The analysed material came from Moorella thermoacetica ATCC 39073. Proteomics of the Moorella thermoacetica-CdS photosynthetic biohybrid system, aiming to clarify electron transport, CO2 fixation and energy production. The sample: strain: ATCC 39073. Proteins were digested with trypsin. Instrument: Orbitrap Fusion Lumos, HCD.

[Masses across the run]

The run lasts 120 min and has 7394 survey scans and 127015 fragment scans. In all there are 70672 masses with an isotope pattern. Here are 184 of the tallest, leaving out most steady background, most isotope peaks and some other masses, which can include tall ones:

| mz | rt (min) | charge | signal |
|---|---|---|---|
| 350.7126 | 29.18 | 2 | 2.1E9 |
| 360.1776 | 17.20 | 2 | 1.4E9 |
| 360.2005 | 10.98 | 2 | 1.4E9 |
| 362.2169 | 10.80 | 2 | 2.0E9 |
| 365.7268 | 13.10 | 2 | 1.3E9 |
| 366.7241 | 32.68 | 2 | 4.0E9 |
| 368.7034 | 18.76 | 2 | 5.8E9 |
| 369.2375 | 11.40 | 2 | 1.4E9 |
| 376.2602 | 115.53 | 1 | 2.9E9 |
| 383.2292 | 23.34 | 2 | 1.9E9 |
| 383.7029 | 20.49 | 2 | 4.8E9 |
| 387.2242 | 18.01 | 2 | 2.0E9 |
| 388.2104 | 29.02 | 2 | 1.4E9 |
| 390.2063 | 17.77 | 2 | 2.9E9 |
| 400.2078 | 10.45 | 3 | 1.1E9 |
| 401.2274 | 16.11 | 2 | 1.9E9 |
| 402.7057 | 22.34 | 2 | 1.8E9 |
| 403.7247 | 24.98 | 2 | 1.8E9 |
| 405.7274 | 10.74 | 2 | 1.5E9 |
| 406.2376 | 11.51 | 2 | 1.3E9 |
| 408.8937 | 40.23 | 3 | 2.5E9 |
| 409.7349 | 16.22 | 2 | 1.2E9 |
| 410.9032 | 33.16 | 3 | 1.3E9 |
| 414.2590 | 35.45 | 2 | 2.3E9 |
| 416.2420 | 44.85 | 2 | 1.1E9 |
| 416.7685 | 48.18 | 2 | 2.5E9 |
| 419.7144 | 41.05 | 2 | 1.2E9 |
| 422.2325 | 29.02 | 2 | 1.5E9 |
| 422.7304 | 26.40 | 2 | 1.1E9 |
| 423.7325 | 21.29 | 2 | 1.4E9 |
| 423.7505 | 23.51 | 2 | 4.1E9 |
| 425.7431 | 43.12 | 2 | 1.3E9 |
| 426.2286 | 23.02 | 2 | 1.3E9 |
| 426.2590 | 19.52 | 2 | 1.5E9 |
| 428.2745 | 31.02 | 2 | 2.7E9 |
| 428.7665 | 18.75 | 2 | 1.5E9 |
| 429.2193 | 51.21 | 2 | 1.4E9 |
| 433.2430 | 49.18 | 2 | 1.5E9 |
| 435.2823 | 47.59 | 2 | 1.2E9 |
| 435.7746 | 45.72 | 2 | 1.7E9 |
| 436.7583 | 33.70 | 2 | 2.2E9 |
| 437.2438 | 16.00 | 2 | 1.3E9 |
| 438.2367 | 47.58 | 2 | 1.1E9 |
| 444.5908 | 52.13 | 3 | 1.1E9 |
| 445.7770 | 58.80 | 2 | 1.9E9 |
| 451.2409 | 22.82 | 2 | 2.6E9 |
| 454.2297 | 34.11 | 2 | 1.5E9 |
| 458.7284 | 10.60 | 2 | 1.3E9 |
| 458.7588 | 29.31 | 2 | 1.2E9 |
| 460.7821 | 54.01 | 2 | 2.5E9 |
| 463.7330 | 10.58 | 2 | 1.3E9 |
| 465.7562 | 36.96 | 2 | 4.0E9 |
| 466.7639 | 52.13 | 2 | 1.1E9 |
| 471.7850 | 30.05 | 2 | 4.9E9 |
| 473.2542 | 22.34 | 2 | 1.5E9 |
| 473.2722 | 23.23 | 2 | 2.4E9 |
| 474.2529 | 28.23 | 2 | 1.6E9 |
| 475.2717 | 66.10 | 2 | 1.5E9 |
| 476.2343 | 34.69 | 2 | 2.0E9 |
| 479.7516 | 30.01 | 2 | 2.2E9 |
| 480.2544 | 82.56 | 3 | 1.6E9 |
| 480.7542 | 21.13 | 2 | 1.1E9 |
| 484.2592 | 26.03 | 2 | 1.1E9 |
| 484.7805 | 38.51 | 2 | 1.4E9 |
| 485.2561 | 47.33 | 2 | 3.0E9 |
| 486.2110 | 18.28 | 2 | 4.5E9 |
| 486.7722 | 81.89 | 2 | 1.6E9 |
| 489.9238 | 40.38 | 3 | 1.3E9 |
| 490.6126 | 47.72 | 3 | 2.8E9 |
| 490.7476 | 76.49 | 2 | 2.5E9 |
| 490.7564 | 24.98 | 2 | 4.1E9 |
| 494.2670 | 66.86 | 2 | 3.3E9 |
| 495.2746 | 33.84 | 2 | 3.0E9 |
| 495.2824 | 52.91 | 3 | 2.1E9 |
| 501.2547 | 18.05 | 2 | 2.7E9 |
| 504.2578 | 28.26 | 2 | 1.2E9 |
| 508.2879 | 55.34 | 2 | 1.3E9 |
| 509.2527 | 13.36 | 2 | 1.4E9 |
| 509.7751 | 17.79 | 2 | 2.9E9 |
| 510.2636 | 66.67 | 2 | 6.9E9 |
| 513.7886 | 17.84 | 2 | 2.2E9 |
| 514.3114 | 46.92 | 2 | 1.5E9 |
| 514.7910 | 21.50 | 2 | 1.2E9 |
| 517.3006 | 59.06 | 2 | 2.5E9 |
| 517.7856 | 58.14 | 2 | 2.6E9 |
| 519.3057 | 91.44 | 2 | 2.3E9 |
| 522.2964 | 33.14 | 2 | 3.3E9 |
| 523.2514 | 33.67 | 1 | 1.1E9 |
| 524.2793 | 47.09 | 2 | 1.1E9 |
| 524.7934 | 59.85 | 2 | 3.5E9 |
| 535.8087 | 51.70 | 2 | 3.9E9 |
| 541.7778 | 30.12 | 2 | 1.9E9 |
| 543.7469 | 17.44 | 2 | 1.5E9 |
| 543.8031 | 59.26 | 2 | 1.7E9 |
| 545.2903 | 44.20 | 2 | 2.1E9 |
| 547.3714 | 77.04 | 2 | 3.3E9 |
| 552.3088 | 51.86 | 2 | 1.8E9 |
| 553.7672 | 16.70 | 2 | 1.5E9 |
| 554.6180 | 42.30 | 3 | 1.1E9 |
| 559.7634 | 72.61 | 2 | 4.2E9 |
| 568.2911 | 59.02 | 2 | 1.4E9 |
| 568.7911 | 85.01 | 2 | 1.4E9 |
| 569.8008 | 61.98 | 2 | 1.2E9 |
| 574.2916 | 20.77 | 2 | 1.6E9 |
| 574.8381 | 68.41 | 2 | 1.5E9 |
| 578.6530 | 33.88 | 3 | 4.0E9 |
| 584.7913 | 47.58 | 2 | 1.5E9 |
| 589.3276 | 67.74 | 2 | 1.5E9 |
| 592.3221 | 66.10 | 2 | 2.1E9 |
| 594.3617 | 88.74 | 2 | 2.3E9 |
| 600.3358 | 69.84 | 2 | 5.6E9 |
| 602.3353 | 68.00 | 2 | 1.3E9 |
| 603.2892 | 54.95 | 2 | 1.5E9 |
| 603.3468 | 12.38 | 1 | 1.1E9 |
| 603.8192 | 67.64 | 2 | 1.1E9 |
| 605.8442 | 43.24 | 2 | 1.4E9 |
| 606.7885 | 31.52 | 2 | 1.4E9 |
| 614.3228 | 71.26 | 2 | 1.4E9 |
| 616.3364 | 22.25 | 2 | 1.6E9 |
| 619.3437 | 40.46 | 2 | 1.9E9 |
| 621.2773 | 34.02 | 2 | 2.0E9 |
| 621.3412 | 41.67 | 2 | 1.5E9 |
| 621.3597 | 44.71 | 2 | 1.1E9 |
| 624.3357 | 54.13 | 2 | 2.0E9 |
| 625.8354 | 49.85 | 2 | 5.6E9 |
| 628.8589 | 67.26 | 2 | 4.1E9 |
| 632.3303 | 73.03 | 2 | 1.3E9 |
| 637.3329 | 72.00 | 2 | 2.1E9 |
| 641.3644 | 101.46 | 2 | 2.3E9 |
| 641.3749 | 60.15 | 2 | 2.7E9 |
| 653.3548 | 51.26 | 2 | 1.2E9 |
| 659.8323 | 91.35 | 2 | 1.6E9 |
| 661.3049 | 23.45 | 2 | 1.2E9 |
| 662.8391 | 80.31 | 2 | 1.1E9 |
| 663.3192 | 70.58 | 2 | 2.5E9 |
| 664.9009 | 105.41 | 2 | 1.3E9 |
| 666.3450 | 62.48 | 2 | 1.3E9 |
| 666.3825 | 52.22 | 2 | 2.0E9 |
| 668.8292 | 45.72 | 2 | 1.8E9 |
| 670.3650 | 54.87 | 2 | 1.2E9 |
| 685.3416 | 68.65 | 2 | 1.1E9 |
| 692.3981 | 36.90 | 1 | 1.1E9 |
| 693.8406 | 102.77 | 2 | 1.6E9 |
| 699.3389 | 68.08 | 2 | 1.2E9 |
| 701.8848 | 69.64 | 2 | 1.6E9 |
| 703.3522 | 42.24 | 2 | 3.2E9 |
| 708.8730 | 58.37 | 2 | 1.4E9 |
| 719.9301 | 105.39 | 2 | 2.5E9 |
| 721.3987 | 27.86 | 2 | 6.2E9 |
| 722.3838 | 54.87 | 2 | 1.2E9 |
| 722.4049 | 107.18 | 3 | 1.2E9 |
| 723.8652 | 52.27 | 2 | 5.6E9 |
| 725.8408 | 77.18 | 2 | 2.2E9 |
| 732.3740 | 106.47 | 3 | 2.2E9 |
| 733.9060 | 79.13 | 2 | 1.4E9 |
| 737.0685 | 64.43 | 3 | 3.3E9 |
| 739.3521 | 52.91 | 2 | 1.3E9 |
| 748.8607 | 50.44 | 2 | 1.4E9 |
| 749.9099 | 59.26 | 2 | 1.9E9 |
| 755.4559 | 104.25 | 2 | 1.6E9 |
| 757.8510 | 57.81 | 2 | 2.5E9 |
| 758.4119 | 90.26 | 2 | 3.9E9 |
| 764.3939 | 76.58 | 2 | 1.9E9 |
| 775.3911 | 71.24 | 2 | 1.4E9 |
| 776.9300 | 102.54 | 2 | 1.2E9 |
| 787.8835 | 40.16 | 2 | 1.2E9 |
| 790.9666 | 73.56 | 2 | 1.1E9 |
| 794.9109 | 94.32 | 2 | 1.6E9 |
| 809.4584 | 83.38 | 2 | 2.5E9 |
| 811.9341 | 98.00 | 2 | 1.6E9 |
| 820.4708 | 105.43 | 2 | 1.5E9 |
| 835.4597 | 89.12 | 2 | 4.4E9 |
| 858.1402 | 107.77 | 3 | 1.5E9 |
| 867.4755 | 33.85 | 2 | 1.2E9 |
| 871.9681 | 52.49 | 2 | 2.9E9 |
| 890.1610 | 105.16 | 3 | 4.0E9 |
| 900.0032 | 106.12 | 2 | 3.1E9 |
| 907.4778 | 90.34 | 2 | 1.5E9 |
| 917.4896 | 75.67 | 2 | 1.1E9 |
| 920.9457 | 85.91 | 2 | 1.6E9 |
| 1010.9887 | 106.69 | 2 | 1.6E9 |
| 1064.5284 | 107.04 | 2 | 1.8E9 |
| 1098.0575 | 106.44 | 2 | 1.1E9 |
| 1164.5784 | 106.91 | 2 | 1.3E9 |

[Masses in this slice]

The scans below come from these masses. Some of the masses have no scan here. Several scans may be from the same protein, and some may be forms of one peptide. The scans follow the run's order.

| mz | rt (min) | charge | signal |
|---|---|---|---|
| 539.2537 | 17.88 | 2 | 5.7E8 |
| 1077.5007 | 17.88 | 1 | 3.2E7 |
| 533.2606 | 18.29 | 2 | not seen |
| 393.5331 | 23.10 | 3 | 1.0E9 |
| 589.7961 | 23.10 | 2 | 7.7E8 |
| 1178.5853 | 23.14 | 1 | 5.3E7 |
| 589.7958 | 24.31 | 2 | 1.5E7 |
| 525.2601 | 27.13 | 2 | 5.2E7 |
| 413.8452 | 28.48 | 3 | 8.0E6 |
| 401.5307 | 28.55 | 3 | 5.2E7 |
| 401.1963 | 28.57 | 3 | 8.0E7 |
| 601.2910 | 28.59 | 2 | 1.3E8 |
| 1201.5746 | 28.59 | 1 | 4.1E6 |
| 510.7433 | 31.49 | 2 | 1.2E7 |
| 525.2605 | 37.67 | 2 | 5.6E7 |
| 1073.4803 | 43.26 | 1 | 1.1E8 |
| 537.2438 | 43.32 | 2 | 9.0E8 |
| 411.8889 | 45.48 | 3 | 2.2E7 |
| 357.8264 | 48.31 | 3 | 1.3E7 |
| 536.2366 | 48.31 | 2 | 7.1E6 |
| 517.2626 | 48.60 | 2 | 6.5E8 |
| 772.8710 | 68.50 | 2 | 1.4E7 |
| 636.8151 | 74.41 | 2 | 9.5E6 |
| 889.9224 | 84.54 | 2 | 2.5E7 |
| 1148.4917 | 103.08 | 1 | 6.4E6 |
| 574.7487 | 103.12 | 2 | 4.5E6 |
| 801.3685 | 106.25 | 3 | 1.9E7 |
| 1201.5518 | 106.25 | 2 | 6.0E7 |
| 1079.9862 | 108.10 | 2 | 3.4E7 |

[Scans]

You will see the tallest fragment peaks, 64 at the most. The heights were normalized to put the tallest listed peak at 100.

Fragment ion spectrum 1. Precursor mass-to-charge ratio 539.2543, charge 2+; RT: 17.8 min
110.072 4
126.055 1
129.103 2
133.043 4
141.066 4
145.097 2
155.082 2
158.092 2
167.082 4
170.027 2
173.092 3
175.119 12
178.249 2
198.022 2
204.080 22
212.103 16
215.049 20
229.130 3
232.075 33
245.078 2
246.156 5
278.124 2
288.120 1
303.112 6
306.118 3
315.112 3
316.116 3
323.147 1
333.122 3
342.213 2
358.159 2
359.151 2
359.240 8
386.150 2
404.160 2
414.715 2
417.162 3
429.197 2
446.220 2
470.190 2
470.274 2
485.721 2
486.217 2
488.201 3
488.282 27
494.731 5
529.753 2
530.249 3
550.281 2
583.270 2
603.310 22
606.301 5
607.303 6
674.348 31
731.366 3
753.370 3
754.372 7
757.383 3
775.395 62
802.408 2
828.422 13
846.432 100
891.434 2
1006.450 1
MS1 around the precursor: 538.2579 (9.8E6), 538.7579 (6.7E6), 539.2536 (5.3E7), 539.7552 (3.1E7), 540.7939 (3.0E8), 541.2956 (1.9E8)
Possible peptides:
#1 AC(+57.02)ATADEIAR (almost certain)
Protein: Pyruvate, phosphate dikinase (Moth_0607, Q2RKV2)
Labelled peaks: immonium C(cam) 133.043, internal AT-CO 145.097, internal AT-H2O 155.082, y1-NH3 158.092, internal AT 173.092, y1 175.119, a2 204.080, y2-NH3 229.130, b2 232.075, internal DE 245.078, y2 246.156, internal TAD 288.120, b3 303.112, internal C(+57.02)AT-H2O 315.112, internal ADE 316.116, internal C(+57.02)AT 333.122, y3-NH3 342.213, internal DEI 358.159, y3 359.240, b4-H2O 386.150, b4 404.160, y8-H2O++ 414.715, internal TADE 417.162, internal ADEI 429.197, y4-H2O 470.274, y4 488.282, y9-H2O++ 494.731, prec-H2O++ 530.249, y5 603.310, y6 674.348, y7-H2O 757.383, y7 775.395, y8-H2O 828.422, y8 846.432

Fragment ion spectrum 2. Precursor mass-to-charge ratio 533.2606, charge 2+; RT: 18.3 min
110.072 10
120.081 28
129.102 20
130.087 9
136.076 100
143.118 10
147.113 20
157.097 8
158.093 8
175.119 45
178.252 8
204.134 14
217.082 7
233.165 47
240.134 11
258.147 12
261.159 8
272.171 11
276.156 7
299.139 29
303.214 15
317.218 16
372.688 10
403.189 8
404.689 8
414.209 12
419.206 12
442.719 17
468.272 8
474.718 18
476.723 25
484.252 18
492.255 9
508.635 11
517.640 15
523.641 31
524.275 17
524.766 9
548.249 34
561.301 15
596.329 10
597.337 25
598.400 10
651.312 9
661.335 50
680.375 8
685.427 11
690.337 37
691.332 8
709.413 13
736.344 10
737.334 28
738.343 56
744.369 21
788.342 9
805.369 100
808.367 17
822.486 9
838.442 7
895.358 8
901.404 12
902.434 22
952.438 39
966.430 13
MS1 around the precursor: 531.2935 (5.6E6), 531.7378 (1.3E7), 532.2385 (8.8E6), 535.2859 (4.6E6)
Possible peptides:
#1 VGTM(+15.99)IEM(+15.99)PR (highly likely)
Protein: Pyruvate, phosphate dikinase (Moth_0607, Q2RKV2)
Labelled peaks: a2 129.102, b2 157.097, y1-NH3 158.093, y1 175.119, b3-H2O 240.134, b3 258.147, y2 272.171, y6-CH4SO++ 372.688, y6++ 404.689, y3 419.206, y8-H2O++ 474.718, y4-CH4SO 484.252, y4 548.249, y5-CH4SO 597.337, y5 661.335, y6-CH4SO 744.369, y6 808.367, y8-CH4SO 902.434, y8 966.430
Looks chimeric with: LFDEEEKR (2+), giving b2 261.159, y2 303.214, y4 561.301, y5 690.337, y6 805.369, y7 952.438

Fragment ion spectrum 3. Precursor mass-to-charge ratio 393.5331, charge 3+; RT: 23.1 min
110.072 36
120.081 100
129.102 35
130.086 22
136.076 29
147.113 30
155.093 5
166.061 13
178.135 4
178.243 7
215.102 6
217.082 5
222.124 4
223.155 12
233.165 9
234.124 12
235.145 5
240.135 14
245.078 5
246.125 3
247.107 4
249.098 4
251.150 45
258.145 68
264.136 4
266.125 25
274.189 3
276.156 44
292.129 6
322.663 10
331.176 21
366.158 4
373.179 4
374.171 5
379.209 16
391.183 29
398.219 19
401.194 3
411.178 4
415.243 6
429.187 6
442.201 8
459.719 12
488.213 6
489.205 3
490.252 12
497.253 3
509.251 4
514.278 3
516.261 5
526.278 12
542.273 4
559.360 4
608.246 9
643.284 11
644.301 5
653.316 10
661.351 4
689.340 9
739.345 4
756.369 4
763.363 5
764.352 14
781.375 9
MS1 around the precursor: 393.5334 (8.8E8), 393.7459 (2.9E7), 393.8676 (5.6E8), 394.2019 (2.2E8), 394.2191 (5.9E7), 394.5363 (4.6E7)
Possible peptides:
#1 FLHQYVDEK (almost certain)
Protein: Pyruvate, phosphate dikinase (Moth_0607, Q2RKV2)
Labelled peaks: immonium H 110.072, immonium F 120.081, y1-H2O 129.102, y1-NH3 130.086, immonium Y 136.076, y1 147.113, internal VD 215.102, internal DE-CO 217.082, internal LH-CO 223.155, a2 233.165, internal DE 245.078, internal LH 251.150, y2-H2O 258.145, internal QY-CO 264.136, internal HQ 266.125, y2 276.156, internal QY 292.129, internal LHQ 379.209, y3 391.183, b3 398.219, internal HQY 429.187, y7++ 459.719, y4 490.252, b4-NH3 509.251, y8++ 516.261, b4 526.278, internal LHQY 542.273, y5 653.316, a5 661.351, b5 689.340, y6-H2O 763.363, y6-NH3 764.352, y6 781.375

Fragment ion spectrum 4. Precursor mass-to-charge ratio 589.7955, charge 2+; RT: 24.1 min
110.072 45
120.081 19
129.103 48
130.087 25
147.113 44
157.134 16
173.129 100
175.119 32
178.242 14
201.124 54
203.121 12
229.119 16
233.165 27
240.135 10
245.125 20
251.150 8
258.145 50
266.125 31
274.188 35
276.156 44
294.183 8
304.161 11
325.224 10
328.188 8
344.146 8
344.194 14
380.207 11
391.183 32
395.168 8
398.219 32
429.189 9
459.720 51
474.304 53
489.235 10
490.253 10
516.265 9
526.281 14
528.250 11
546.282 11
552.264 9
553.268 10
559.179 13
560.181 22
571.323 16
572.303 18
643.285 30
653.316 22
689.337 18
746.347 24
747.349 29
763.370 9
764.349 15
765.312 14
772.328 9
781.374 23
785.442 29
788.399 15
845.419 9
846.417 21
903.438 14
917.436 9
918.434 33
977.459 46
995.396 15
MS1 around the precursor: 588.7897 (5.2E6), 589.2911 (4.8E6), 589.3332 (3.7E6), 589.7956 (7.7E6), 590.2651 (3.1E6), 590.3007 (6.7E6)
Same neutral mass as scan 3, in a different charge state. The peaks in common include that scan's y1, y2, y3, y4, y5, y6, y7++ and y8++.
Possible peptides:
#1 FLHQYVDEK (almost certain)
Protein: Pyruvate, phosphate dikinase (Moth_0607, Q2RKV2)
Labelled peaks: immonium H 110.072, immonium F 120.081, y1-H2O 129.103, y1-NH3 130.087, y1 147.113, a2 233.165, y2-H2O 258.145, y2 276.156, internal VDE 344.146, b3-H2O 380.207, y3 391.183, b3 398.219, internal HQY 429.189, y7++ 459.720, y4 490.253, y8++ 516.265, b4 526.281, y5 653.316, b5 689.337, y6-H2O 763.370, y6-NH3 764.349, y6 781.374, b7 903.438, y7 918.434

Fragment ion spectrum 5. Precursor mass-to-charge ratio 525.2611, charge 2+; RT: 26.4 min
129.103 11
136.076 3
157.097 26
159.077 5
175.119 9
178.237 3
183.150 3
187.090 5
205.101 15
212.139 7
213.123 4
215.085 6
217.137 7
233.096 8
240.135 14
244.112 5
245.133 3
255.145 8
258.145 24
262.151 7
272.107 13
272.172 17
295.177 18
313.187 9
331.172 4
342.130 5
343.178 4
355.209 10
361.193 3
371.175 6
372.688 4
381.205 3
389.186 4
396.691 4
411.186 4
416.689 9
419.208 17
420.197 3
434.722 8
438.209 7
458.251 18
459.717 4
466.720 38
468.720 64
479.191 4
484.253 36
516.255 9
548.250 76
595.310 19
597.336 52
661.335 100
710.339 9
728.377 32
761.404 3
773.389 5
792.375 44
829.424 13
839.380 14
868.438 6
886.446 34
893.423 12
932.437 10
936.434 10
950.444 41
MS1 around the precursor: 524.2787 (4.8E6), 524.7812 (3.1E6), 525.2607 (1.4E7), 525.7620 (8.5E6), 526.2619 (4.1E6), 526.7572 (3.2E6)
Compared with scan 2, the neutral mass is about 16.00 Da lighter. Recurring here: scan 2's b2, b3, y1, y2, y3, y4 and y5. Moved by the same mass, divided by the ion's charge: scan 2's y6 to 792.375, y6++ to 396.691, y8 to 950.444.
Possible peptides:
#1 VGTMIEM(+15.99)PR (almost certain)
Protein: Pyruvate, phosphate dikinase (Moth_0607, Q2RKV2)
Labelled peaks: a2 129.103, b2 157.097, internal GT 159.077, y1 175.119, internal TM-CO 205.101, internal TM-H2O 215.085, internal MI-CO 217.137, internal TM 233.096, b3-H2O 240.135, internal MI 245.133, y2-NH3 255.145, b3 258.145, y2 272.172, y5++ 331.172, y3-CH4SO 355.209, a4 361.193, b4-H2O 371.175, b4 389.186, y6++ 396.691, y3 419.208, y7-H2O++ 438.209, y8-H2O++ 466.720, y4-CH4SO 484.253, prec-H2O++ 516.255, y4 548.250, y5-CH4SO 597.336, y5 661.335, y6-CH4SO 728.377, y6 792.375, y7-CH4SO 829.424, y8-CH4SO 886.446, y7 893.423, y8-H2O 932.437, y8 950.444

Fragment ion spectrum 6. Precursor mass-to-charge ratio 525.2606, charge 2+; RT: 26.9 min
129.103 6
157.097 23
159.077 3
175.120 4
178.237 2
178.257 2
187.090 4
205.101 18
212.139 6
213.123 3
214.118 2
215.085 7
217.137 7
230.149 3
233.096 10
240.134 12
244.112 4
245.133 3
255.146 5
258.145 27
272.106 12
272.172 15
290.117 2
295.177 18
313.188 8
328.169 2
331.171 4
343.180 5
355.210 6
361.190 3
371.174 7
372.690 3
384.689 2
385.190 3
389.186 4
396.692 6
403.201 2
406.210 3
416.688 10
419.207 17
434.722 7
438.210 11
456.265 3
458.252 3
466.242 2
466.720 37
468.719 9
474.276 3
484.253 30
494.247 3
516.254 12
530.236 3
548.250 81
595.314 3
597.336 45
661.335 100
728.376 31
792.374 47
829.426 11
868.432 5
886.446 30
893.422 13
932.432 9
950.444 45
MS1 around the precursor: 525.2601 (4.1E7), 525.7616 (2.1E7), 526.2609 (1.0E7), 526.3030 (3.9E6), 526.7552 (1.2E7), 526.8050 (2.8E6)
The same precursor as scan 5 and at about the same time. Recurring here: scan 5's y3, y4, y5, y5++, y6, y6++, y7 and y8.
Possible peptides:
#1 VGTMIEM(+15.99)PR (almost certain)
Protein: Pyruvate, phosphate dikinase (Moth_0607, Q2RKV2)
Labelled peaks: a2 129.103, b2 157.097, internal GT 159.077, y1 175.120, internal TM-CO 205.101, internal TM-H2O 215.085, internal MI-CO 217.137, a3 230.149, internal TM 233.096, b3-H2O 240.134, internal MI 245.133, y2-NH3 255.146, b3 258.145, internal GTM-H2O 272.106, y2 272.172, internal GTM 290.117, y5++ 331.171, y3-CH4SO 355.210, a4 361.190, b4-H2O 371.174, b4 389.186, y6++ 396.692, internal GTMI 403.201, y3 419.207, y7-H2O++ 438.210, y8-H2O++ 466.720, y4-CH4SO 484.253, prec-H2O++ 516.254, y4-H2O 530.236, y4 548.250, y5-CH4SO 597.336, y5 661.335, y6-CH4SO 728.376, y6 792.374, y7-CH4SO 829.426, y8-CH4SO 886.446, y7 893.422, y8-H2O 932.432, y8 950.444

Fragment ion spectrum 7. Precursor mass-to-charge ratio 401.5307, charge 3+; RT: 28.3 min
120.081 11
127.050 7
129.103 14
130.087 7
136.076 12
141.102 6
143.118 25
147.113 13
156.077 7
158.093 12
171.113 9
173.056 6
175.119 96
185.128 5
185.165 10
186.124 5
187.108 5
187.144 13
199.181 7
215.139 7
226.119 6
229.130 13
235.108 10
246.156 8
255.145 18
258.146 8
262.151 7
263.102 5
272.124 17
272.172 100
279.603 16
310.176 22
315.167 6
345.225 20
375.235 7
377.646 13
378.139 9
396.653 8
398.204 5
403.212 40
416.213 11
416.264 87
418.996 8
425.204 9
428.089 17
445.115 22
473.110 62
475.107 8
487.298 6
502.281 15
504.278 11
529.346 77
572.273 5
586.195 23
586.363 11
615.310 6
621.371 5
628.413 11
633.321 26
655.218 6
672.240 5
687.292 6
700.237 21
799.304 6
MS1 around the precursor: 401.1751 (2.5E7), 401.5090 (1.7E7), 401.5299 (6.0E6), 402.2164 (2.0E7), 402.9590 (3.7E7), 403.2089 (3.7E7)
Possible peptides:
#1 KETGVDFDYK via the M+1 peak (highly likely)
Protein: Pyruvate, phosphate dikinase (Moth_0607, Q2RKV2)
Labelled peaks: immonium F 120.081, y1-H2O 129.103, y1-NH3 130.087, immonium Y 136.076, y1 147.113, b2 258.146, y2 310.176, b4-H2O 398.204, b4 416.213, y3 425.204, y4 572.273

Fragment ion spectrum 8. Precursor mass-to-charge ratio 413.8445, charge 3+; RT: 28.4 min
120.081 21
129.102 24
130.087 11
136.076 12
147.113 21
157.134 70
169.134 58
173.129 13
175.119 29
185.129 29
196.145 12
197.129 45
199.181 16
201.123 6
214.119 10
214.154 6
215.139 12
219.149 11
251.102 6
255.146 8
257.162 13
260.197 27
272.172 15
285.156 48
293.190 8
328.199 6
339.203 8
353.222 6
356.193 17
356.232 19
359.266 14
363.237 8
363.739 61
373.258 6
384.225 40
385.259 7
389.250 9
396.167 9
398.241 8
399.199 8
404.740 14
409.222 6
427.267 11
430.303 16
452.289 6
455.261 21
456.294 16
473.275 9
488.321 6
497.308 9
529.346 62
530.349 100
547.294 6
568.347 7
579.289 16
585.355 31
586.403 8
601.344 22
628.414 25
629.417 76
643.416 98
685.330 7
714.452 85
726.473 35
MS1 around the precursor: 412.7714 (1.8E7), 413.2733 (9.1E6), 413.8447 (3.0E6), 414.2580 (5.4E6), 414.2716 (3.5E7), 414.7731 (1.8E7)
Possible peptides: no reliable match

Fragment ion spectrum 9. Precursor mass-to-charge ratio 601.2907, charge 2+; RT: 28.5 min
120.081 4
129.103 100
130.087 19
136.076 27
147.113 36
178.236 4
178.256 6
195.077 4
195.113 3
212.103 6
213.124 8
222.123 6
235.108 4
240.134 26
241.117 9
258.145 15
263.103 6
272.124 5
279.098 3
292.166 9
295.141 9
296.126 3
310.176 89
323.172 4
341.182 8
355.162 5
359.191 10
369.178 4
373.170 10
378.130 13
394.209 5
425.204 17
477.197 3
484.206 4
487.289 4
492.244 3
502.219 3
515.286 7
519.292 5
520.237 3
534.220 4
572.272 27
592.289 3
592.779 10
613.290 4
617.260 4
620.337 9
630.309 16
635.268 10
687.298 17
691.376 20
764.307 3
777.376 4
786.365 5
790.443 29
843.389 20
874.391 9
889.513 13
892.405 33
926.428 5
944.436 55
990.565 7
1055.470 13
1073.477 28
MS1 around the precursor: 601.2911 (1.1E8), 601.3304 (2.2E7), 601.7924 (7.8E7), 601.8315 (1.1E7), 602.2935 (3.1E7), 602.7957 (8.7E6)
Possible peptides:
#1 KETGVDFDYK (almost certain)
Protein: Pyruvate, phosphate dikinase (Moth_0607, Q2RKV2)
Labelled peaks: immonium F 120.081, y1-H2O 129.103, y1-NH3 130.087, immonium Y 136.076, y1 147.113, internal DF-CO 235.108, b2-H2O 240.134, b2-NH3 241.117, b2 258.145, internal DF 263.103, internal GVD 272.124, internal DY 279.098, y2-H2O 292.166, y2 310.176, b3-H2O 341.182, b3 359.191, internal TGVD 373.170, internal DFD 378.130, y3 425.204, internal VDFD 477.197, a5 487.289, b5 515.286, y4 572.272, prec-H2O++ 592.289, prec-NH3++ 592.779, b6 630.309, y5 687.298, b7 777.376, y6 786.365, y7 843.389, b8-H2O 874.391, b8 892.405, y8-H2O 926.428, y8 944.436, b9 1055.470, y9 1073.477
Looks chimeric with: NPTVVATGSISR (2+), giving b2 212.103, y5 519.292, y6 620.337, y7 691.376, y8 790.443, y9 889.513, y10 990.565

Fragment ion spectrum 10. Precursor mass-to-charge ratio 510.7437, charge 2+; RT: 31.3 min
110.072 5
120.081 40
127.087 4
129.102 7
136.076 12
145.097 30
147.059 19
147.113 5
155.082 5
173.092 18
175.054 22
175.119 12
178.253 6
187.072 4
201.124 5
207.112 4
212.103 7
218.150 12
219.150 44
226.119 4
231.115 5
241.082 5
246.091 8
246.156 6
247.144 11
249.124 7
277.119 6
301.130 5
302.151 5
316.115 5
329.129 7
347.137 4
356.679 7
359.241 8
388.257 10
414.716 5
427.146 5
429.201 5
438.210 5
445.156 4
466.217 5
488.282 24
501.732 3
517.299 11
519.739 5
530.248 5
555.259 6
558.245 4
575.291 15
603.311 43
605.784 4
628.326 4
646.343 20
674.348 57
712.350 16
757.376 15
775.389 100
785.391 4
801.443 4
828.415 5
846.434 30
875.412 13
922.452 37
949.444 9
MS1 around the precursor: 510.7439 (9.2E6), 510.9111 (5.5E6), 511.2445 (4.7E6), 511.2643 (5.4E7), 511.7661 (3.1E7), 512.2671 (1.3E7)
Relative to scan 1, this peptide measures about 57.02 Da lighter. Shared peaks include scan 1's y1, y2, y3, y4, y5, y6, y7 and y8. Moved by the same mass: that scan's b2 to 175.054, b3 to 246.091, b4 to 347.137.
Possible peptides:
#1 ACATADEIAR (almost certain)
Protein: Pyruvate, phosphate dikinase (Moth_0607, Q2RKV2)
Labelled peaks: internal AT-CO 145.097, a2 147.059, internal AT-H2O 155.082, internal AT 173.092, b2 175.054, y1 175.119, internal AD 187.072, b3 246.091, y2 246.156, internal ADE 316.115, b4-H2O 329.129, b4 347.137, y3 359.241, y8-H2O++ 414.716, internal ADEI 429.201, y9-H2O++ 466.217, y4 488.282, y5 603.311, y6 674.348, y7 775.389, y8-H2O 828.415, y8 846.434, y9 949.444

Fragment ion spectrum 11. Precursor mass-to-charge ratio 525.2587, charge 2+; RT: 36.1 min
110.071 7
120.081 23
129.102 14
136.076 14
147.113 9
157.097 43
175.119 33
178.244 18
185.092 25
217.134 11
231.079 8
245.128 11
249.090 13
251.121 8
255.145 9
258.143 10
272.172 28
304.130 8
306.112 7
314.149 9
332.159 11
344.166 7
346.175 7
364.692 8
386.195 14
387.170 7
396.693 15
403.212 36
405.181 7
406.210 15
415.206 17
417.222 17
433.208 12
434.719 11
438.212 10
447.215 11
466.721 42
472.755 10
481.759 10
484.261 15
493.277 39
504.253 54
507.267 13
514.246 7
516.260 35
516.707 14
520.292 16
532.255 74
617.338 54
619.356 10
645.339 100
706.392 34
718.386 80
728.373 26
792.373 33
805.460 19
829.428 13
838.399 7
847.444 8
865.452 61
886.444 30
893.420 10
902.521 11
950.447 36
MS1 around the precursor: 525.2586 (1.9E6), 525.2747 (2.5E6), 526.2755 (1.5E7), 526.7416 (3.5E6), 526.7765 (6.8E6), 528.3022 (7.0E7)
The same precursor as scan 6, but 9 min later. A modification may sit on another residue here, which would move the fragments between the two sites. The peaks in common include scan 6's b2, b3, y1, y2, y6, y6++, y7 and y8.
Possible peptides:
#1 VGTM(+15.99)IEMPR (almost certain)
Protein: Pyruvate, phosphate dikinase (Moth_0607, Q2RKV2)
Labelled peaks: a2 129.102, b2 157.097, y1 175.119, internal TM(+15.99)-H2O 231.079, internal TM(+15.99) 249.090, y2-NH3 255.145, b3 258.143, y2 272.172, internal GTM(+15.99) 306.112, y6-CH4SO++ 364.692, b4-H2O 387.170, y6++ 396.693, y3 403.212, b4 405.181, y7-H2O++ 438.212, y7++ 447.215, y8-H2O++ 466.721, y4-H2O 514.246, prec-H2O++ 516.260, y4 532.255, y5 645.339, y6-CH4SO 728.373, y6 792.373, y7-CH4SO 829.428, y8-CH4SO 886.444, y7 893.420, y8 950.447
Looks chimeric with: SPFTLSGGQR (2+), giving b2 185.092, b3 332.159, y4 417.222, b4 433.208, y5 504.253, y6 617.338, y7 718.386, y8 865.452

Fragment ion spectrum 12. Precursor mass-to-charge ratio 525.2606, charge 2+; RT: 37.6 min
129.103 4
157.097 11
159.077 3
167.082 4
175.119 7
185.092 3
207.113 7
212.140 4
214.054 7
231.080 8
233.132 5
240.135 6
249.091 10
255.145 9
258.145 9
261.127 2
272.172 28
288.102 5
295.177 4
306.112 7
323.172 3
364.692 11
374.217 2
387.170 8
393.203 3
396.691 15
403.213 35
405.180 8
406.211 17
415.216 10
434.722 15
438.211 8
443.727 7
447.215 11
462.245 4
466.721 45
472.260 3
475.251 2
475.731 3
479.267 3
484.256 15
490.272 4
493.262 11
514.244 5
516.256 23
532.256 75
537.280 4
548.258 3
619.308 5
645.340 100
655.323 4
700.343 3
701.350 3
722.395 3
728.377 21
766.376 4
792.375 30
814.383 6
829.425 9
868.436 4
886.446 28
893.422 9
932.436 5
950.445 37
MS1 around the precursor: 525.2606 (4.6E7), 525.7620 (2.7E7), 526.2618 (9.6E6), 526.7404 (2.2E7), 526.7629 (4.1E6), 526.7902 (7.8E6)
The same precursor as scan 6, but 11 min later. A modification may sit on another residue here, which would move the fragments between the two sites. Recurring here: scan 6's b2, b3, y1, y2, y6, y6++, y7 and y8.
Possible peptides:
#1 VGTM(+15.99)IEMPR (almost certain)
Protein: Pyruvate, phosphate dikinase (Moth_0607, Q2RKV2)
Labelled peaks: a2 129.103, b2 157.097, internal GT 159.077, y1 175.119, internal TM(+15.99)-H2O 231.080, internal M(+15.99)I-CO 233.132, b3-H2O 240.135, internal TM(+15.99) 249.091, y2-NH3 255.145, b3 258.145, internal M(+15.99)I 261.127, y2 272.172, internal GTM(+15.99)-H2O 288.102, internal GTM(+15.99) 306.112, y5++ 323.172, y6-CH4SO++ 364.692, b4-H2O 387.170, y6++ 396.691, y3 403.213, b4 405.180, y7-CH4SO++ 415.216, y7-H2O++ 438.211, y8-CH4SO++ 443.727, y7++ 447.215, y8-H2O++ 466.721, y8++ 475.731, prec-CH4SO++ 493.262, y4-H2O 514.244, prec-H2O++ 516.256, y4 532.256, y5 645.340, y6-CH4SO 728.377, y6 792.375, y7-CH4SO 829.425, y8-CH4SO 886.446, y7 893.422, y8-H2O 932.436, y8 950.445

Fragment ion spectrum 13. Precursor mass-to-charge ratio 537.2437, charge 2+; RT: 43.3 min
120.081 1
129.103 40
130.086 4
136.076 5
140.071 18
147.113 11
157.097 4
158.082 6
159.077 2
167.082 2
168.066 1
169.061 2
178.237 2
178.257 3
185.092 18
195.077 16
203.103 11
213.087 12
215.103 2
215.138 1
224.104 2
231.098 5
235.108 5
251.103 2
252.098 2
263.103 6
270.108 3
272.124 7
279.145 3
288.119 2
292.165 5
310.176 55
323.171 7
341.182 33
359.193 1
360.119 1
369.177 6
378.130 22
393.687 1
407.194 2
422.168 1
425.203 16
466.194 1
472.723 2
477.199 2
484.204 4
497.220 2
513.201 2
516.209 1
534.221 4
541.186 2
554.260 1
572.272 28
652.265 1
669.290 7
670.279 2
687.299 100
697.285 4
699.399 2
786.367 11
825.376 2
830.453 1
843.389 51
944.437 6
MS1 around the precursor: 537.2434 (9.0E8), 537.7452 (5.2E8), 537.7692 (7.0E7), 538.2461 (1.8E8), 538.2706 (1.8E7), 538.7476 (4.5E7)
Compared with scan 9, the neutral mass is about 128.09 Da lighter. The peaks in common include scan 9's y1, y2, y3, y4, y5, y6, y7 and y8. Shifted by that mass: that scan's b3 to 231.098 (b2 here).
Possible peptides:
#1 ETGVDFDYK (almost certain)
Protein: Pyruvate, phosphate dikinase (Moth_0607, Q2RKV2)
Labelled peaks: immonium F 120.081, y1-H2O 129.103, y1-NH3 130.086, immonium Y 136.076, y1 147.113, internal GV 157.097, internal TG 159.077, a2 203.103, b2-H2O 213.087, internal VD 215.103, b2 231.098, internal DF-CO 235.108, internal DF 263.103, b3-H2O 270.108, internal GVD 272.124, b3 288.119, y2-H2O 292.165, y2 310.176, b4-H2O 369.177, internal DFD 378.130, y6++ 393.687, y3-H2O 407.194, y3 425.203, y8++ 472.723, internal VDFD 477.199, b5-H2O 484.204, y4-H2O 554.260, y4 572.272, y5-H2O 669.290, y5 687.299, y6 786.367, y7-H2O 825.376, y7 843.389, y8 944.437

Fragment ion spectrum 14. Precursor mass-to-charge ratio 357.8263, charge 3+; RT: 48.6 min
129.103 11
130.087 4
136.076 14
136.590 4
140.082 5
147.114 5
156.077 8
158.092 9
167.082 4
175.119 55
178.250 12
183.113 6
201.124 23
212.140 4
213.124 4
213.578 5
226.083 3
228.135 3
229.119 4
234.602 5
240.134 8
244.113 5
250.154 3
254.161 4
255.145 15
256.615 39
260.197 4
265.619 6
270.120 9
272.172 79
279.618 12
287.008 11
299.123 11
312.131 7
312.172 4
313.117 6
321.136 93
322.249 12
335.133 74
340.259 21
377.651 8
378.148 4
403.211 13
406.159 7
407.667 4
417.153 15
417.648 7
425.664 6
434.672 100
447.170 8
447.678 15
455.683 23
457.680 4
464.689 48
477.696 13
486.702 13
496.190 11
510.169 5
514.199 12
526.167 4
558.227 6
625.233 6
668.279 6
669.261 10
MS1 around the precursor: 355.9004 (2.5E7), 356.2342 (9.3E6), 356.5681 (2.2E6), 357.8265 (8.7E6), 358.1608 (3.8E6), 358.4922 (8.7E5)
Against scan 2, the neutral mass is about 5.95 Da heavier. The peaks in common include that scan's y1 and y2. Shifted by that mass, divided by the ion's charge: scan 2's y6++ to 407.667.
Possible peptides:
#1 VGTMIEMPR with a calcium ion in place of two protons (+37.947 Da); the site is not settled (highly likely)
Protein: Pyruvate, phosphate dikinase (Moth_0607, Q2RKV2)
Labelled peaks: a2 129.103, y2++ 136.590, y1-NH3 158.092, y1 175.119, b3-H2O 240.134, y2-H2O 254.161, y2-NH3 255.145, y2 272.172, y3 403.211, y6++ 407.667, y8-H2O++ 477.696, y8++ 486.702, b6 669.261

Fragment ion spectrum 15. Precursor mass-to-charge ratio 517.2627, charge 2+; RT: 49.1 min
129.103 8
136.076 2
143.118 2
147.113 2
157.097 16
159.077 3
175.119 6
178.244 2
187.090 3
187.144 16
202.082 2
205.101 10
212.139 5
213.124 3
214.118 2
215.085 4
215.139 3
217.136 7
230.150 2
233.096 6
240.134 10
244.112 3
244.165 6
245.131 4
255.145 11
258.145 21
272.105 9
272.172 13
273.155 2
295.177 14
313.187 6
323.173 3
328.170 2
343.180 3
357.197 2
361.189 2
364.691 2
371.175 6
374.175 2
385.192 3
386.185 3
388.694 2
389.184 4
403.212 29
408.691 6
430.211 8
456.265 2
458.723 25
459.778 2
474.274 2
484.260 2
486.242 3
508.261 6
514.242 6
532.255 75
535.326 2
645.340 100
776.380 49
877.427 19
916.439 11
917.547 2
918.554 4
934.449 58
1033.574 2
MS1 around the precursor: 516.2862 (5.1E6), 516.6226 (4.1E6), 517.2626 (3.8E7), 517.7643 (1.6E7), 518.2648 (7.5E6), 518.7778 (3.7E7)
Compared with scan 11, this peptide measures about 15.99 Da lighter. Shared peaks include scan 11's b2, b3, y1, y2, y3, y4 and y5. Shifted by that mass, divided by the ion's charge: that scan's b4 to 389.184, y6 to 776.380, y6++ to 388.694, y7 to 877.427, y8 to 934.449.
Possible peptides:
#1 VGTMIEMPR (almost certain)
Protein: Pyruvate, phosphate dikinase (Moth_0607, Q2RKV2)
Labelled peaks: a2 129.103, b2 157.097, internal GT 159.077, y1 175.119, internal TM-CO 205.101, internal TM-H2O 215.085, internal MI-CO 217.136, a3 230.150, internal TM 233.096, b3-H2O 240.134, internal MI 245.131, y2-NH3 255.145, b3 258.145, y2 272.172, y5++ 323.173, a4 361.189, b4-H2O 371.175, internal MIE 374.175, y3-NH3 386.185, y6++ 388.694, b4 389.184, y3 403.212, y7-H2O++ 430.211, y8-H2O++ 458.723, b5-H2O 484.260, prec-H2O++ 508.261, y4-H2O 514.242, y4 532.255, y5 645.340, y6 776.380, y7 877.427, y8-H2O 916.439, y8 934.449

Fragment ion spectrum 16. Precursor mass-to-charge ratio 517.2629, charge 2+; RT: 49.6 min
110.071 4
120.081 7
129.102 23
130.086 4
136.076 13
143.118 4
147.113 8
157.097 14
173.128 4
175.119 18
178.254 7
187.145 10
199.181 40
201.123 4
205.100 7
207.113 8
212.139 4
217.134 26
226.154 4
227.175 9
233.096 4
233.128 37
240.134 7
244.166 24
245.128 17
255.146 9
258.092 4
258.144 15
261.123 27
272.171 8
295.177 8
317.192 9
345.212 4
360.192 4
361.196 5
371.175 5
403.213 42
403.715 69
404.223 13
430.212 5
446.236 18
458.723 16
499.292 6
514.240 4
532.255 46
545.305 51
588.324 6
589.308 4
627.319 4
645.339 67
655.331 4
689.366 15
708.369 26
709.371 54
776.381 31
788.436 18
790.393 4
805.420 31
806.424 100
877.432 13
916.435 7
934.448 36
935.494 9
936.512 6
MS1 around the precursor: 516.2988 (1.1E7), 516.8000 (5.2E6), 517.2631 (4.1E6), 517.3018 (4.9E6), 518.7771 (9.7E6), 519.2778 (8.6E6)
The same precursor as scan 15 and at about the same time. Recurring here: that scan's y1, y2, y3, y4, y5, y6, y7 and y8.
Possible peptides:
#1 VGTMIEMPR (almost certain)
Protein: Pyruvate, phosphate dikinase (Moth_0607, Q2RKV2)
Labelled peaks: a2 129.102, b2 157.097, y1 175.119, b3-H2O 240.134, y2-NH3 255.146, b3 258.144, y2 272.171, b4-H2O 371.175, y3 403.213, y7-H2O++ 430.212, y8-H2O++ 458.723, y4-H2O 514.240, y4 532.255, y5 645.339, y6 776.381, y7 877.432, y8-H2O 916.435, y8 934.448
Looks chimeric with: LLPYVEAAR (2+), giving b2 227.175, y3 317.192, y4 446.236, y5 545.305, y6 708.369, y7 805.420

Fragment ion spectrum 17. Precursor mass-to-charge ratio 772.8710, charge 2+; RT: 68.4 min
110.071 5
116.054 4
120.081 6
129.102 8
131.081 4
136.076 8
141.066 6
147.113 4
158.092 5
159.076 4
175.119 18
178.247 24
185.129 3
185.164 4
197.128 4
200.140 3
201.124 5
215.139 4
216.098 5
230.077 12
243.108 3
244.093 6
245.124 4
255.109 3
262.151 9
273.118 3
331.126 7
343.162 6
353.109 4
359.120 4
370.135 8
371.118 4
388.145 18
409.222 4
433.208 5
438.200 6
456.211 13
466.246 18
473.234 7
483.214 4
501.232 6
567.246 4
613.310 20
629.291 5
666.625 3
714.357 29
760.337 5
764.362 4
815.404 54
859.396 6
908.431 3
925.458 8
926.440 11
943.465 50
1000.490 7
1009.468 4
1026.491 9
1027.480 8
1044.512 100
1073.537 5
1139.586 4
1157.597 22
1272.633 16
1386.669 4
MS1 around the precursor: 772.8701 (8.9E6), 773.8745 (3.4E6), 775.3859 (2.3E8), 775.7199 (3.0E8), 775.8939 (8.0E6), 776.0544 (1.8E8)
Possible peptides:
#1 GTNDLTQTTFGFSR (almost certain)
Protein: Pyruvate, phosphate dikinase (Moth_0607, Q2RKV2)
Labelled peaks: immonium F 120.081, a2 131.081, b2-H2O 141.066, y1-NH3 158.092, b2 159.076, y1 175.119, internal LT-H2O 197.128, internal LT 215.139, internal TN 216.098, internal ND 230.077, a3 245.124, b3-H2O 255.109, y2 262.151, b3 273.118, internal TND 331.126, internal NDL 343.162, b4-H2O 370.135, b4-NH3 371.118, b4 388.145, y3 409.222, y4 466.246, a5 473.234, b5-H2O 483.214, b5 501.232, y5 613.310, y6 714.357, prec-NH3++ 764.362, y7 815.404, y8-H2O 925.458, y8-NH3 926.440, y8 943.465, y9-H2O 1026.491, y9-NH3 1027.480, y9 1044.512, y10-H2O 1139.586, y10 1157.597, y11 1272.633, y12 1386.669

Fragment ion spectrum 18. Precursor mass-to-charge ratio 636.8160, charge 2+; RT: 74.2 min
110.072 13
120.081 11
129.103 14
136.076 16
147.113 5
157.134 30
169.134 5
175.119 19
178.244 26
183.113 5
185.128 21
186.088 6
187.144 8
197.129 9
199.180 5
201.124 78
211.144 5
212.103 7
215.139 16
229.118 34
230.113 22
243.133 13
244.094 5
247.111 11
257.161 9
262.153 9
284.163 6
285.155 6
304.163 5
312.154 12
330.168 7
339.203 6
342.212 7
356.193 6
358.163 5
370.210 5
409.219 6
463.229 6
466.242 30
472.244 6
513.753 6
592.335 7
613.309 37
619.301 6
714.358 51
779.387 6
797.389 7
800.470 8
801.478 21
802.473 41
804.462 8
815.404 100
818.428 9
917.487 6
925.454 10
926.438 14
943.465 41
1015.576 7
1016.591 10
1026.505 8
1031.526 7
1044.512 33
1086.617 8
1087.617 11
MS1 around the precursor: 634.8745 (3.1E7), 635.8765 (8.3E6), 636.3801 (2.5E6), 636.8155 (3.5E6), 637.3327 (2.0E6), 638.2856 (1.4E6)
Against scan 17, this peptide measures about 272.11 Da lighter. Shared peaks include scan 17's y2, y3, y4, y5, y6, y7, y8 and y9. Shifted by that mass: that scan's b5 to 229.118 (b2 here).
Possible peptides:
#1 DLTQTTFGFSR (almost certain)
Protein: Pyruvate, phosphate dikinase (Moth_0607, Q2RKV2)
Labelled peaks: immonium F 120.081, y1 175.119, internal LT-CO 187.144, internal LT-H2O 197.129, a2 201.124, internal TQ-H2O 212.103, internal LT 215.139, b2 229.118, internal TQ 230.113, y2 262.153, b3-H2O 312.154, b3 330.168, y3 409.219, y8-H2O++ 463.229, y4 466.242, y9-H2O++ 513.753, y5 613.309, y6 714.358, y7-H2O 797.389, y7 815.404, y8-H2O 925.454, y8-NH3 926.438, y8 943.465, y9-H2O 1026.505, y9 1044.512

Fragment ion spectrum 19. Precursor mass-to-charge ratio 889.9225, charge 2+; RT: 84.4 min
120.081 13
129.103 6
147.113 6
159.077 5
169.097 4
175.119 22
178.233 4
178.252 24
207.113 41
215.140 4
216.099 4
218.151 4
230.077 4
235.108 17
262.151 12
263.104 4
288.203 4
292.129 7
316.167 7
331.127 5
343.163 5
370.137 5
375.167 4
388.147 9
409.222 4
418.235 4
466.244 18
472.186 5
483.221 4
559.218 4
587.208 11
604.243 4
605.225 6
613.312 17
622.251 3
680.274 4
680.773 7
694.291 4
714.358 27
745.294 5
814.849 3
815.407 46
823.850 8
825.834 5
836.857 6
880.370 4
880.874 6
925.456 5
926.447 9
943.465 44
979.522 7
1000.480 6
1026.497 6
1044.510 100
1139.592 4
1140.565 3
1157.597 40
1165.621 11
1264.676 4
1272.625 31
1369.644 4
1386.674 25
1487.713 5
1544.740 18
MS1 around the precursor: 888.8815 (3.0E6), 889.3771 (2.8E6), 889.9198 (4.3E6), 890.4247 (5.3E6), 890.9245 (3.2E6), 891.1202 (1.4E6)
Relative to scan 17, the neutral mass is about 234.10 Da heavier. Shared peaks include that scan's y5, y6, y7, y8, y9, y10, y11 and y12. Moved by the same mass: scan 17's b4 to 622.251 (b6 here).
Possible peptides:
#1 SFGTNDLTQTTFGFSR (almost certain)
Protein: Pyruvate, phosphate dikinase (Moth_0607, Q2RKV2)
Labelled peaks: immonium F 120.081, internal GT 159.077, y1 175.119, a2 207.113, internal LT 215.140, internal TN 216.099, internal ND 230.077, b2 235.108, y2 262.151, b3 292.129, internal TND 331.127, internal NDL 343.163, b4-H2O 375.167, internal GTND 388.147, y3 409.222, y4 466.244, b6-H2O 604.243, b6-NH3 605.225, y5 613.312, b6 622.251, y6 714.358, y7 815.407, y8-H2O 925.456, y8-NH3 926.447, y8 943.465, y9-H2O 1026.497, y9 1044.510, y10-H2O 1139.592, y10-NH3 1140.565, y10 1157.597, y11 1272.625, y12-NH3 1369.644, y12 1386.674, y13 1487.713, y14 1544.740

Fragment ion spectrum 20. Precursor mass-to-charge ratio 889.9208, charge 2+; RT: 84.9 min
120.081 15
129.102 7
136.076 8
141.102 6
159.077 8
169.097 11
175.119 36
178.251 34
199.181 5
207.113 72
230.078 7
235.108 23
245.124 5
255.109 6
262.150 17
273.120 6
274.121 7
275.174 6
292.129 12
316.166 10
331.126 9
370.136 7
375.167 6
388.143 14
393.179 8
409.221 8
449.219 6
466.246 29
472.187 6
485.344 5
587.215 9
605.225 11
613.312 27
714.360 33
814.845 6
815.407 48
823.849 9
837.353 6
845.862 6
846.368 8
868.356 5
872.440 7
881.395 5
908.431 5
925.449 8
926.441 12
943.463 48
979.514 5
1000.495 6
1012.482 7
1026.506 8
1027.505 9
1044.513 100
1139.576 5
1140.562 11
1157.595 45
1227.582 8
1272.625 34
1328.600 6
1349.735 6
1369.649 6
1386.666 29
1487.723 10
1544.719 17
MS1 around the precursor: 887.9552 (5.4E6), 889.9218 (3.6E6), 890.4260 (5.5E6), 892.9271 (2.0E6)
The same precursor as scan 19 and at about the same time. The peaks in common include that scan's y7, y8, y9, y10, y11, y12, y13 and y14.
Possible peptides:
#1 SFGTNDLTQTTFGFSR (almost certain)
Protein: Pyruvate, phosphate dikinase (Moth_0607, Q2RKV2)
Labelled peaks: immonium F 120.081, internal GT 159.077, y1 175.119, a2 207.113, internal ND 230.078, b2 235.108, y2-NH3 245.124, internal GTN-H2O 255.109, y2 262.150, internal GTN 273.120, b3-H2O 274.121, b3 292.129, internal TND 331.126, b4-H2O 375.167, b4 393.179, y3 409.221, y4-NH3 449.219, y4 466.246, b6-NH3 605.225, y5 613.312, y6 714.360, y7 815.407, y8-H2O 925.449, y8-NH3 926.441, y8 943.463, y9-H2O 1026.506, y9-H2O isotope 1027.505, y9 1044.513, y10-H2O 1139.576, y10-NH3 1140.562, y10 1157.595, y11 1272.625, y12-NH3 1369.649, y12 1386.666, y13 1487.723, y14 1544.719

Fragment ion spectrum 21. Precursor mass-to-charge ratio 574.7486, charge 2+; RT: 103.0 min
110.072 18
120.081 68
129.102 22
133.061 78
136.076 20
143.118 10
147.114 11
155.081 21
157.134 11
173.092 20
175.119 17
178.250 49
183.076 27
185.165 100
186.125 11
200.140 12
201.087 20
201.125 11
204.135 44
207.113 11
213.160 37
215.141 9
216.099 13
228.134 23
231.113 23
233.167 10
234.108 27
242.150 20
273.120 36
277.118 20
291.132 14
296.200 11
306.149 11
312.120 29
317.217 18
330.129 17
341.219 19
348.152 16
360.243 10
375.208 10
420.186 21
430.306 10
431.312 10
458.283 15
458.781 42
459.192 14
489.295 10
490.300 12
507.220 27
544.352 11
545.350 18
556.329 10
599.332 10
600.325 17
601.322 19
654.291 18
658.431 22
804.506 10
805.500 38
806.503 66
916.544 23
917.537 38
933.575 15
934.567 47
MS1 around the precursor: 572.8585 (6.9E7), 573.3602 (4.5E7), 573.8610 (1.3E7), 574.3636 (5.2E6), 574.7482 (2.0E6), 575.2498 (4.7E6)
Possible peptides:
#1 EAEFFSFGTN (almost certain)
Protein: Pyruvate, phosphate dikinase (Moth_0607, Q2RKV2)
Labelled peaks: immonium F 120.081, y1 133.061, a2 173.092, b2-H2O 183.076, b2 201.087, y2-H2O 216.099, y2 234.108, y3-H2O 273.120, y3 291.132, b3-H2O 312.120, b3 330.129, y4-H2O 420.186, b4-H2O 459.192, y5-H2O 507.220, y6-H2O 654.291

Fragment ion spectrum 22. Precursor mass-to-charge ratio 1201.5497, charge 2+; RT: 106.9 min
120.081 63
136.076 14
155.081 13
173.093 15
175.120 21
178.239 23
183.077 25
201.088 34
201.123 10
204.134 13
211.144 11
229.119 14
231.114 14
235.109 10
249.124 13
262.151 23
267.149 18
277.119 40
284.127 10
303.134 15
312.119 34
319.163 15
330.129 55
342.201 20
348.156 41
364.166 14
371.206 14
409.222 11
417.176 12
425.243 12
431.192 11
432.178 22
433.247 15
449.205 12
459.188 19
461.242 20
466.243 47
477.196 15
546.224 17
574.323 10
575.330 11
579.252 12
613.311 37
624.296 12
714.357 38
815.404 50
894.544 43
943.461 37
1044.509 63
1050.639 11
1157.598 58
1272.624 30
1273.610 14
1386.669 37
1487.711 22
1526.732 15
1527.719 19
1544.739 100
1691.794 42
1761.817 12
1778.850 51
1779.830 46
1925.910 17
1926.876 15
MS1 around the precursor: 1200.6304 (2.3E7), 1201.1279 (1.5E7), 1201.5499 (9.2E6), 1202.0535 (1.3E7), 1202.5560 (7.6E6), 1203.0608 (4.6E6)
Compared with scan 19, the neutral mass is about 623.25 Da heavier. Recurring here: scan 19's y7, y8, y9, y10, y11, y12, y13 and y14.
Possible peptides:
#1 EAEFFSFGTNDLTQTTFGFSR (almost certain)
Protein: Pyruvate, phosphate dikinase (Moth_0607, Q2RKV2)
Labelled peaks: immonium F 120.081, a2 173.093, y1 175.120, b2-H2O 183.077, b2 201.088, internal DL-CO 201.123, internal DL 229.119, internal TF-H2O 231.114, internal FS 235.109, internal TF 249.124, y2 262.151, internal EF 277.119, b3-H2O 312.119, b3 330.129, internal AEF 348.156, y3 409.222, a4 449.205, b4-H2O 459.188, y4 466.243, b4 477.196, y5 613.311, y6 714.357, y7 815.404, y8 943.461, y9 1044.509, y10 1157.598, y11 1272.624, y12 1386.669, y13 1487.711, y14-H2O 1526.732, y14-NH3 1527.719, y14 1544.739, y15 1691.794, y16-NH3 1761.817, y16 1778.850, y17 1925.910

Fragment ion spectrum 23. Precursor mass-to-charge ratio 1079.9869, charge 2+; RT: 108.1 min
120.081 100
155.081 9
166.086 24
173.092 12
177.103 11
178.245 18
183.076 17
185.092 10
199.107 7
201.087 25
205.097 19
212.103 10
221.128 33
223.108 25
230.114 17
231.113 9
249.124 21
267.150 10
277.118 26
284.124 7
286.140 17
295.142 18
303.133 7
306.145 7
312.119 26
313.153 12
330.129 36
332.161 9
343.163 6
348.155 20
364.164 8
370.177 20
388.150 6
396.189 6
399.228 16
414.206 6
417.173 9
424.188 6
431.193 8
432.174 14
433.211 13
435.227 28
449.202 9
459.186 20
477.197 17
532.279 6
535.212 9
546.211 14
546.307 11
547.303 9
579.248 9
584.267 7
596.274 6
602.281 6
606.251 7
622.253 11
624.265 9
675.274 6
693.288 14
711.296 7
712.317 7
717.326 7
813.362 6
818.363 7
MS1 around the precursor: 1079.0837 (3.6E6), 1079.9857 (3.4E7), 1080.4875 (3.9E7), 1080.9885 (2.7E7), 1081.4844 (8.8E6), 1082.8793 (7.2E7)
Compared with scan 22, this peptide measures about 243.13 Da lighter. Recurring here: scan 22's b2, b3 and b4. Moved by the same mass: that scan's y5 to 370.177 (y3 here).
Possible peptides:
#1 EAEFFSFGTNDLTQTTFGF (highly likely)
Protein: Pyruvate, phosphate dikinase (Moth_0607, Q2RKV2)
Labelled peaks: immonium F 120.081, y1 166.086, a2 173.092, b2-H2O 183.076, b2 201.087, y2-H2O 205.097, y2 223.108, internal FGT 306.145, b3-H2O 312.119, b3 330.129, internal NDL 343.163, internal AEF 348.155, y3 370.177, internal EFF 424.188, a4 449.202, b4-H2O 459.186, b4 477.197, a5 596.274, b5-H2O 606.251, b5 624.265, b6-H2O 693.288, b6 711.296

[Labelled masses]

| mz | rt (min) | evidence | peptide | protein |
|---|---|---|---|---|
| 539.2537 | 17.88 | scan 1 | AC(+57.02)ATADEIAR | Pyruvate, phosphate dikinase (Q2RKV2) |
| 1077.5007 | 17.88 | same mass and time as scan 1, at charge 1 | AC(+57.02)ATADEIAR | Pyruvate, phosphate dikinase (Q2RKV2) |
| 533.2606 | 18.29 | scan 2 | VGTM(+15.99)IEM(+15.99)PR | Pyruvate, phosphate dikinase (Q2RKV2) |
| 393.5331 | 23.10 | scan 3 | FLHQYVDEK | Pyruvate, phosphate dikinase (Q2RKV2) |
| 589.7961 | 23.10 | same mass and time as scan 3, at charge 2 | FLHQYVDEK | Pyruvate, phosphate dikinase (Q2RKV2) |
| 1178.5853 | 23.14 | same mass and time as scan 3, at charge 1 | FLHQYVDEK | Pyruvate, phosphate dikinase (Q2RKV2) |
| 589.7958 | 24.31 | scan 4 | FLHQYVDEK | Pyruvate, phosphate dikinase (Q2RKV2) |
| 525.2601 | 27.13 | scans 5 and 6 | VGTMIEM(+15.99)PR | Pyruvate, phosphate dikinase (Q2RKV2) |
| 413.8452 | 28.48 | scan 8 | unknown | - |
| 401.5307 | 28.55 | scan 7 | KETGVDFDYK via the M+1 peak | Pyruvate, phosphate dikinase (Q2RKV2) |
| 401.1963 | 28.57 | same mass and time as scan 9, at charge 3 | KETGVDFDYK | Pyruvate, phosphate dikinase (Q2RKV2) |
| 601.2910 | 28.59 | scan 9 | KETGVDFDYK | Pyruvate, phosphate dikinase (Q2RKV2) |
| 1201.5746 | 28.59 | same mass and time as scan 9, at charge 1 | KETGVDFDYK | Pyruvate, phosphate dikinase (Q2RKV2) |
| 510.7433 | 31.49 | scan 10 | ACATADEIAR | Pyruvate, phosphate dikinase (Q2RKV2) |
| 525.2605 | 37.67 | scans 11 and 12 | VGTM(+15.99)IEMPR | Pyruvate, phosphate dikinase (Q2RKV2) |
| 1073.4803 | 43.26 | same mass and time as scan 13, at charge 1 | ETGVDFDYK | Pyruvate, phosphate dikinase (Q2RKV2) |
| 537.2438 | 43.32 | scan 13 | ETGVDFDYK | Pyruvate, phosphate dikinase (Q2RKV2) |
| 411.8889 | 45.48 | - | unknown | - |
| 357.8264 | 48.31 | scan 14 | VGTMIEMPR plus a calcium ion in place of two protons (+37.947 Da), site not determined | Pyruvate, phosphate dikinase (Q2RKV2) |
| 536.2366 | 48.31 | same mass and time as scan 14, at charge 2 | VGTMIEMPR with a calcium ion in place of two protons (+37.947 Da); the site is not settled | Pyruvate, phosphate dikinase (Q2RKV2) |
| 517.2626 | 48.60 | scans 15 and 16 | VGTMIEMPR | Pyruvate, phosphate dikinase (Q2RKV2) |
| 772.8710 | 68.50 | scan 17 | GTNDLTQTTFGFSR | Pyruvate, phosphate dikinase (Q2RKV2) |
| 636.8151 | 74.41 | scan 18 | DLTQTTFGFSR | Pyruvate, phosphate dikinase (Q2RKV2) |
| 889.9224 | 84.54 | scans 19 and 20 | SFGTNDLTQTTFGFSR | Pyruvate, phosphate dikinase (Q2RKV2) |
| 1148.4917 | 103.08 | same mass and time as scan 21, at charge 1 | EAEFFSFGTN | Pyruvate, phosphate dikinase (Q2RKV2) |
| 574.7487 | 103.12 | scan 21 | EAEFFSFGTN | Pyruvate, phosphate dikinase (Q2RKV2) |
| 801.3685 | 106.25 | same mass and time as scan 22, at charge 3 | EAEFFSFGTNDLTQTTFGFSR | Pyruvate, phosphate dikinase (Q2RKV2) |
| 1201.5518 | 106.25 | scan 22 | EAEFFSFGTNDLTQTTFGFSR | Pyruvate, phosphate dikinase (Q2RKV2) |
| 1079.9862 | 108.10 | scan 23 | EAEFFSFGTNDLTQTTFGF | Pyruvate, phosphate dikinase (Q2RKV2) |

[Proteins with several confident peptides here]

- Scans 1, 2, 3, 4, 5, 6, 7, 9, 10, 11, 12, 13, 14, 15, 16, 17, 18, 19, 20, 21, 22 and 23: 11 peptides of Pyruvate, phosphate dikinase (Moth_0607, Q2RKV2). These scans cover residues 736-785 and 792-800 of its 884 residues.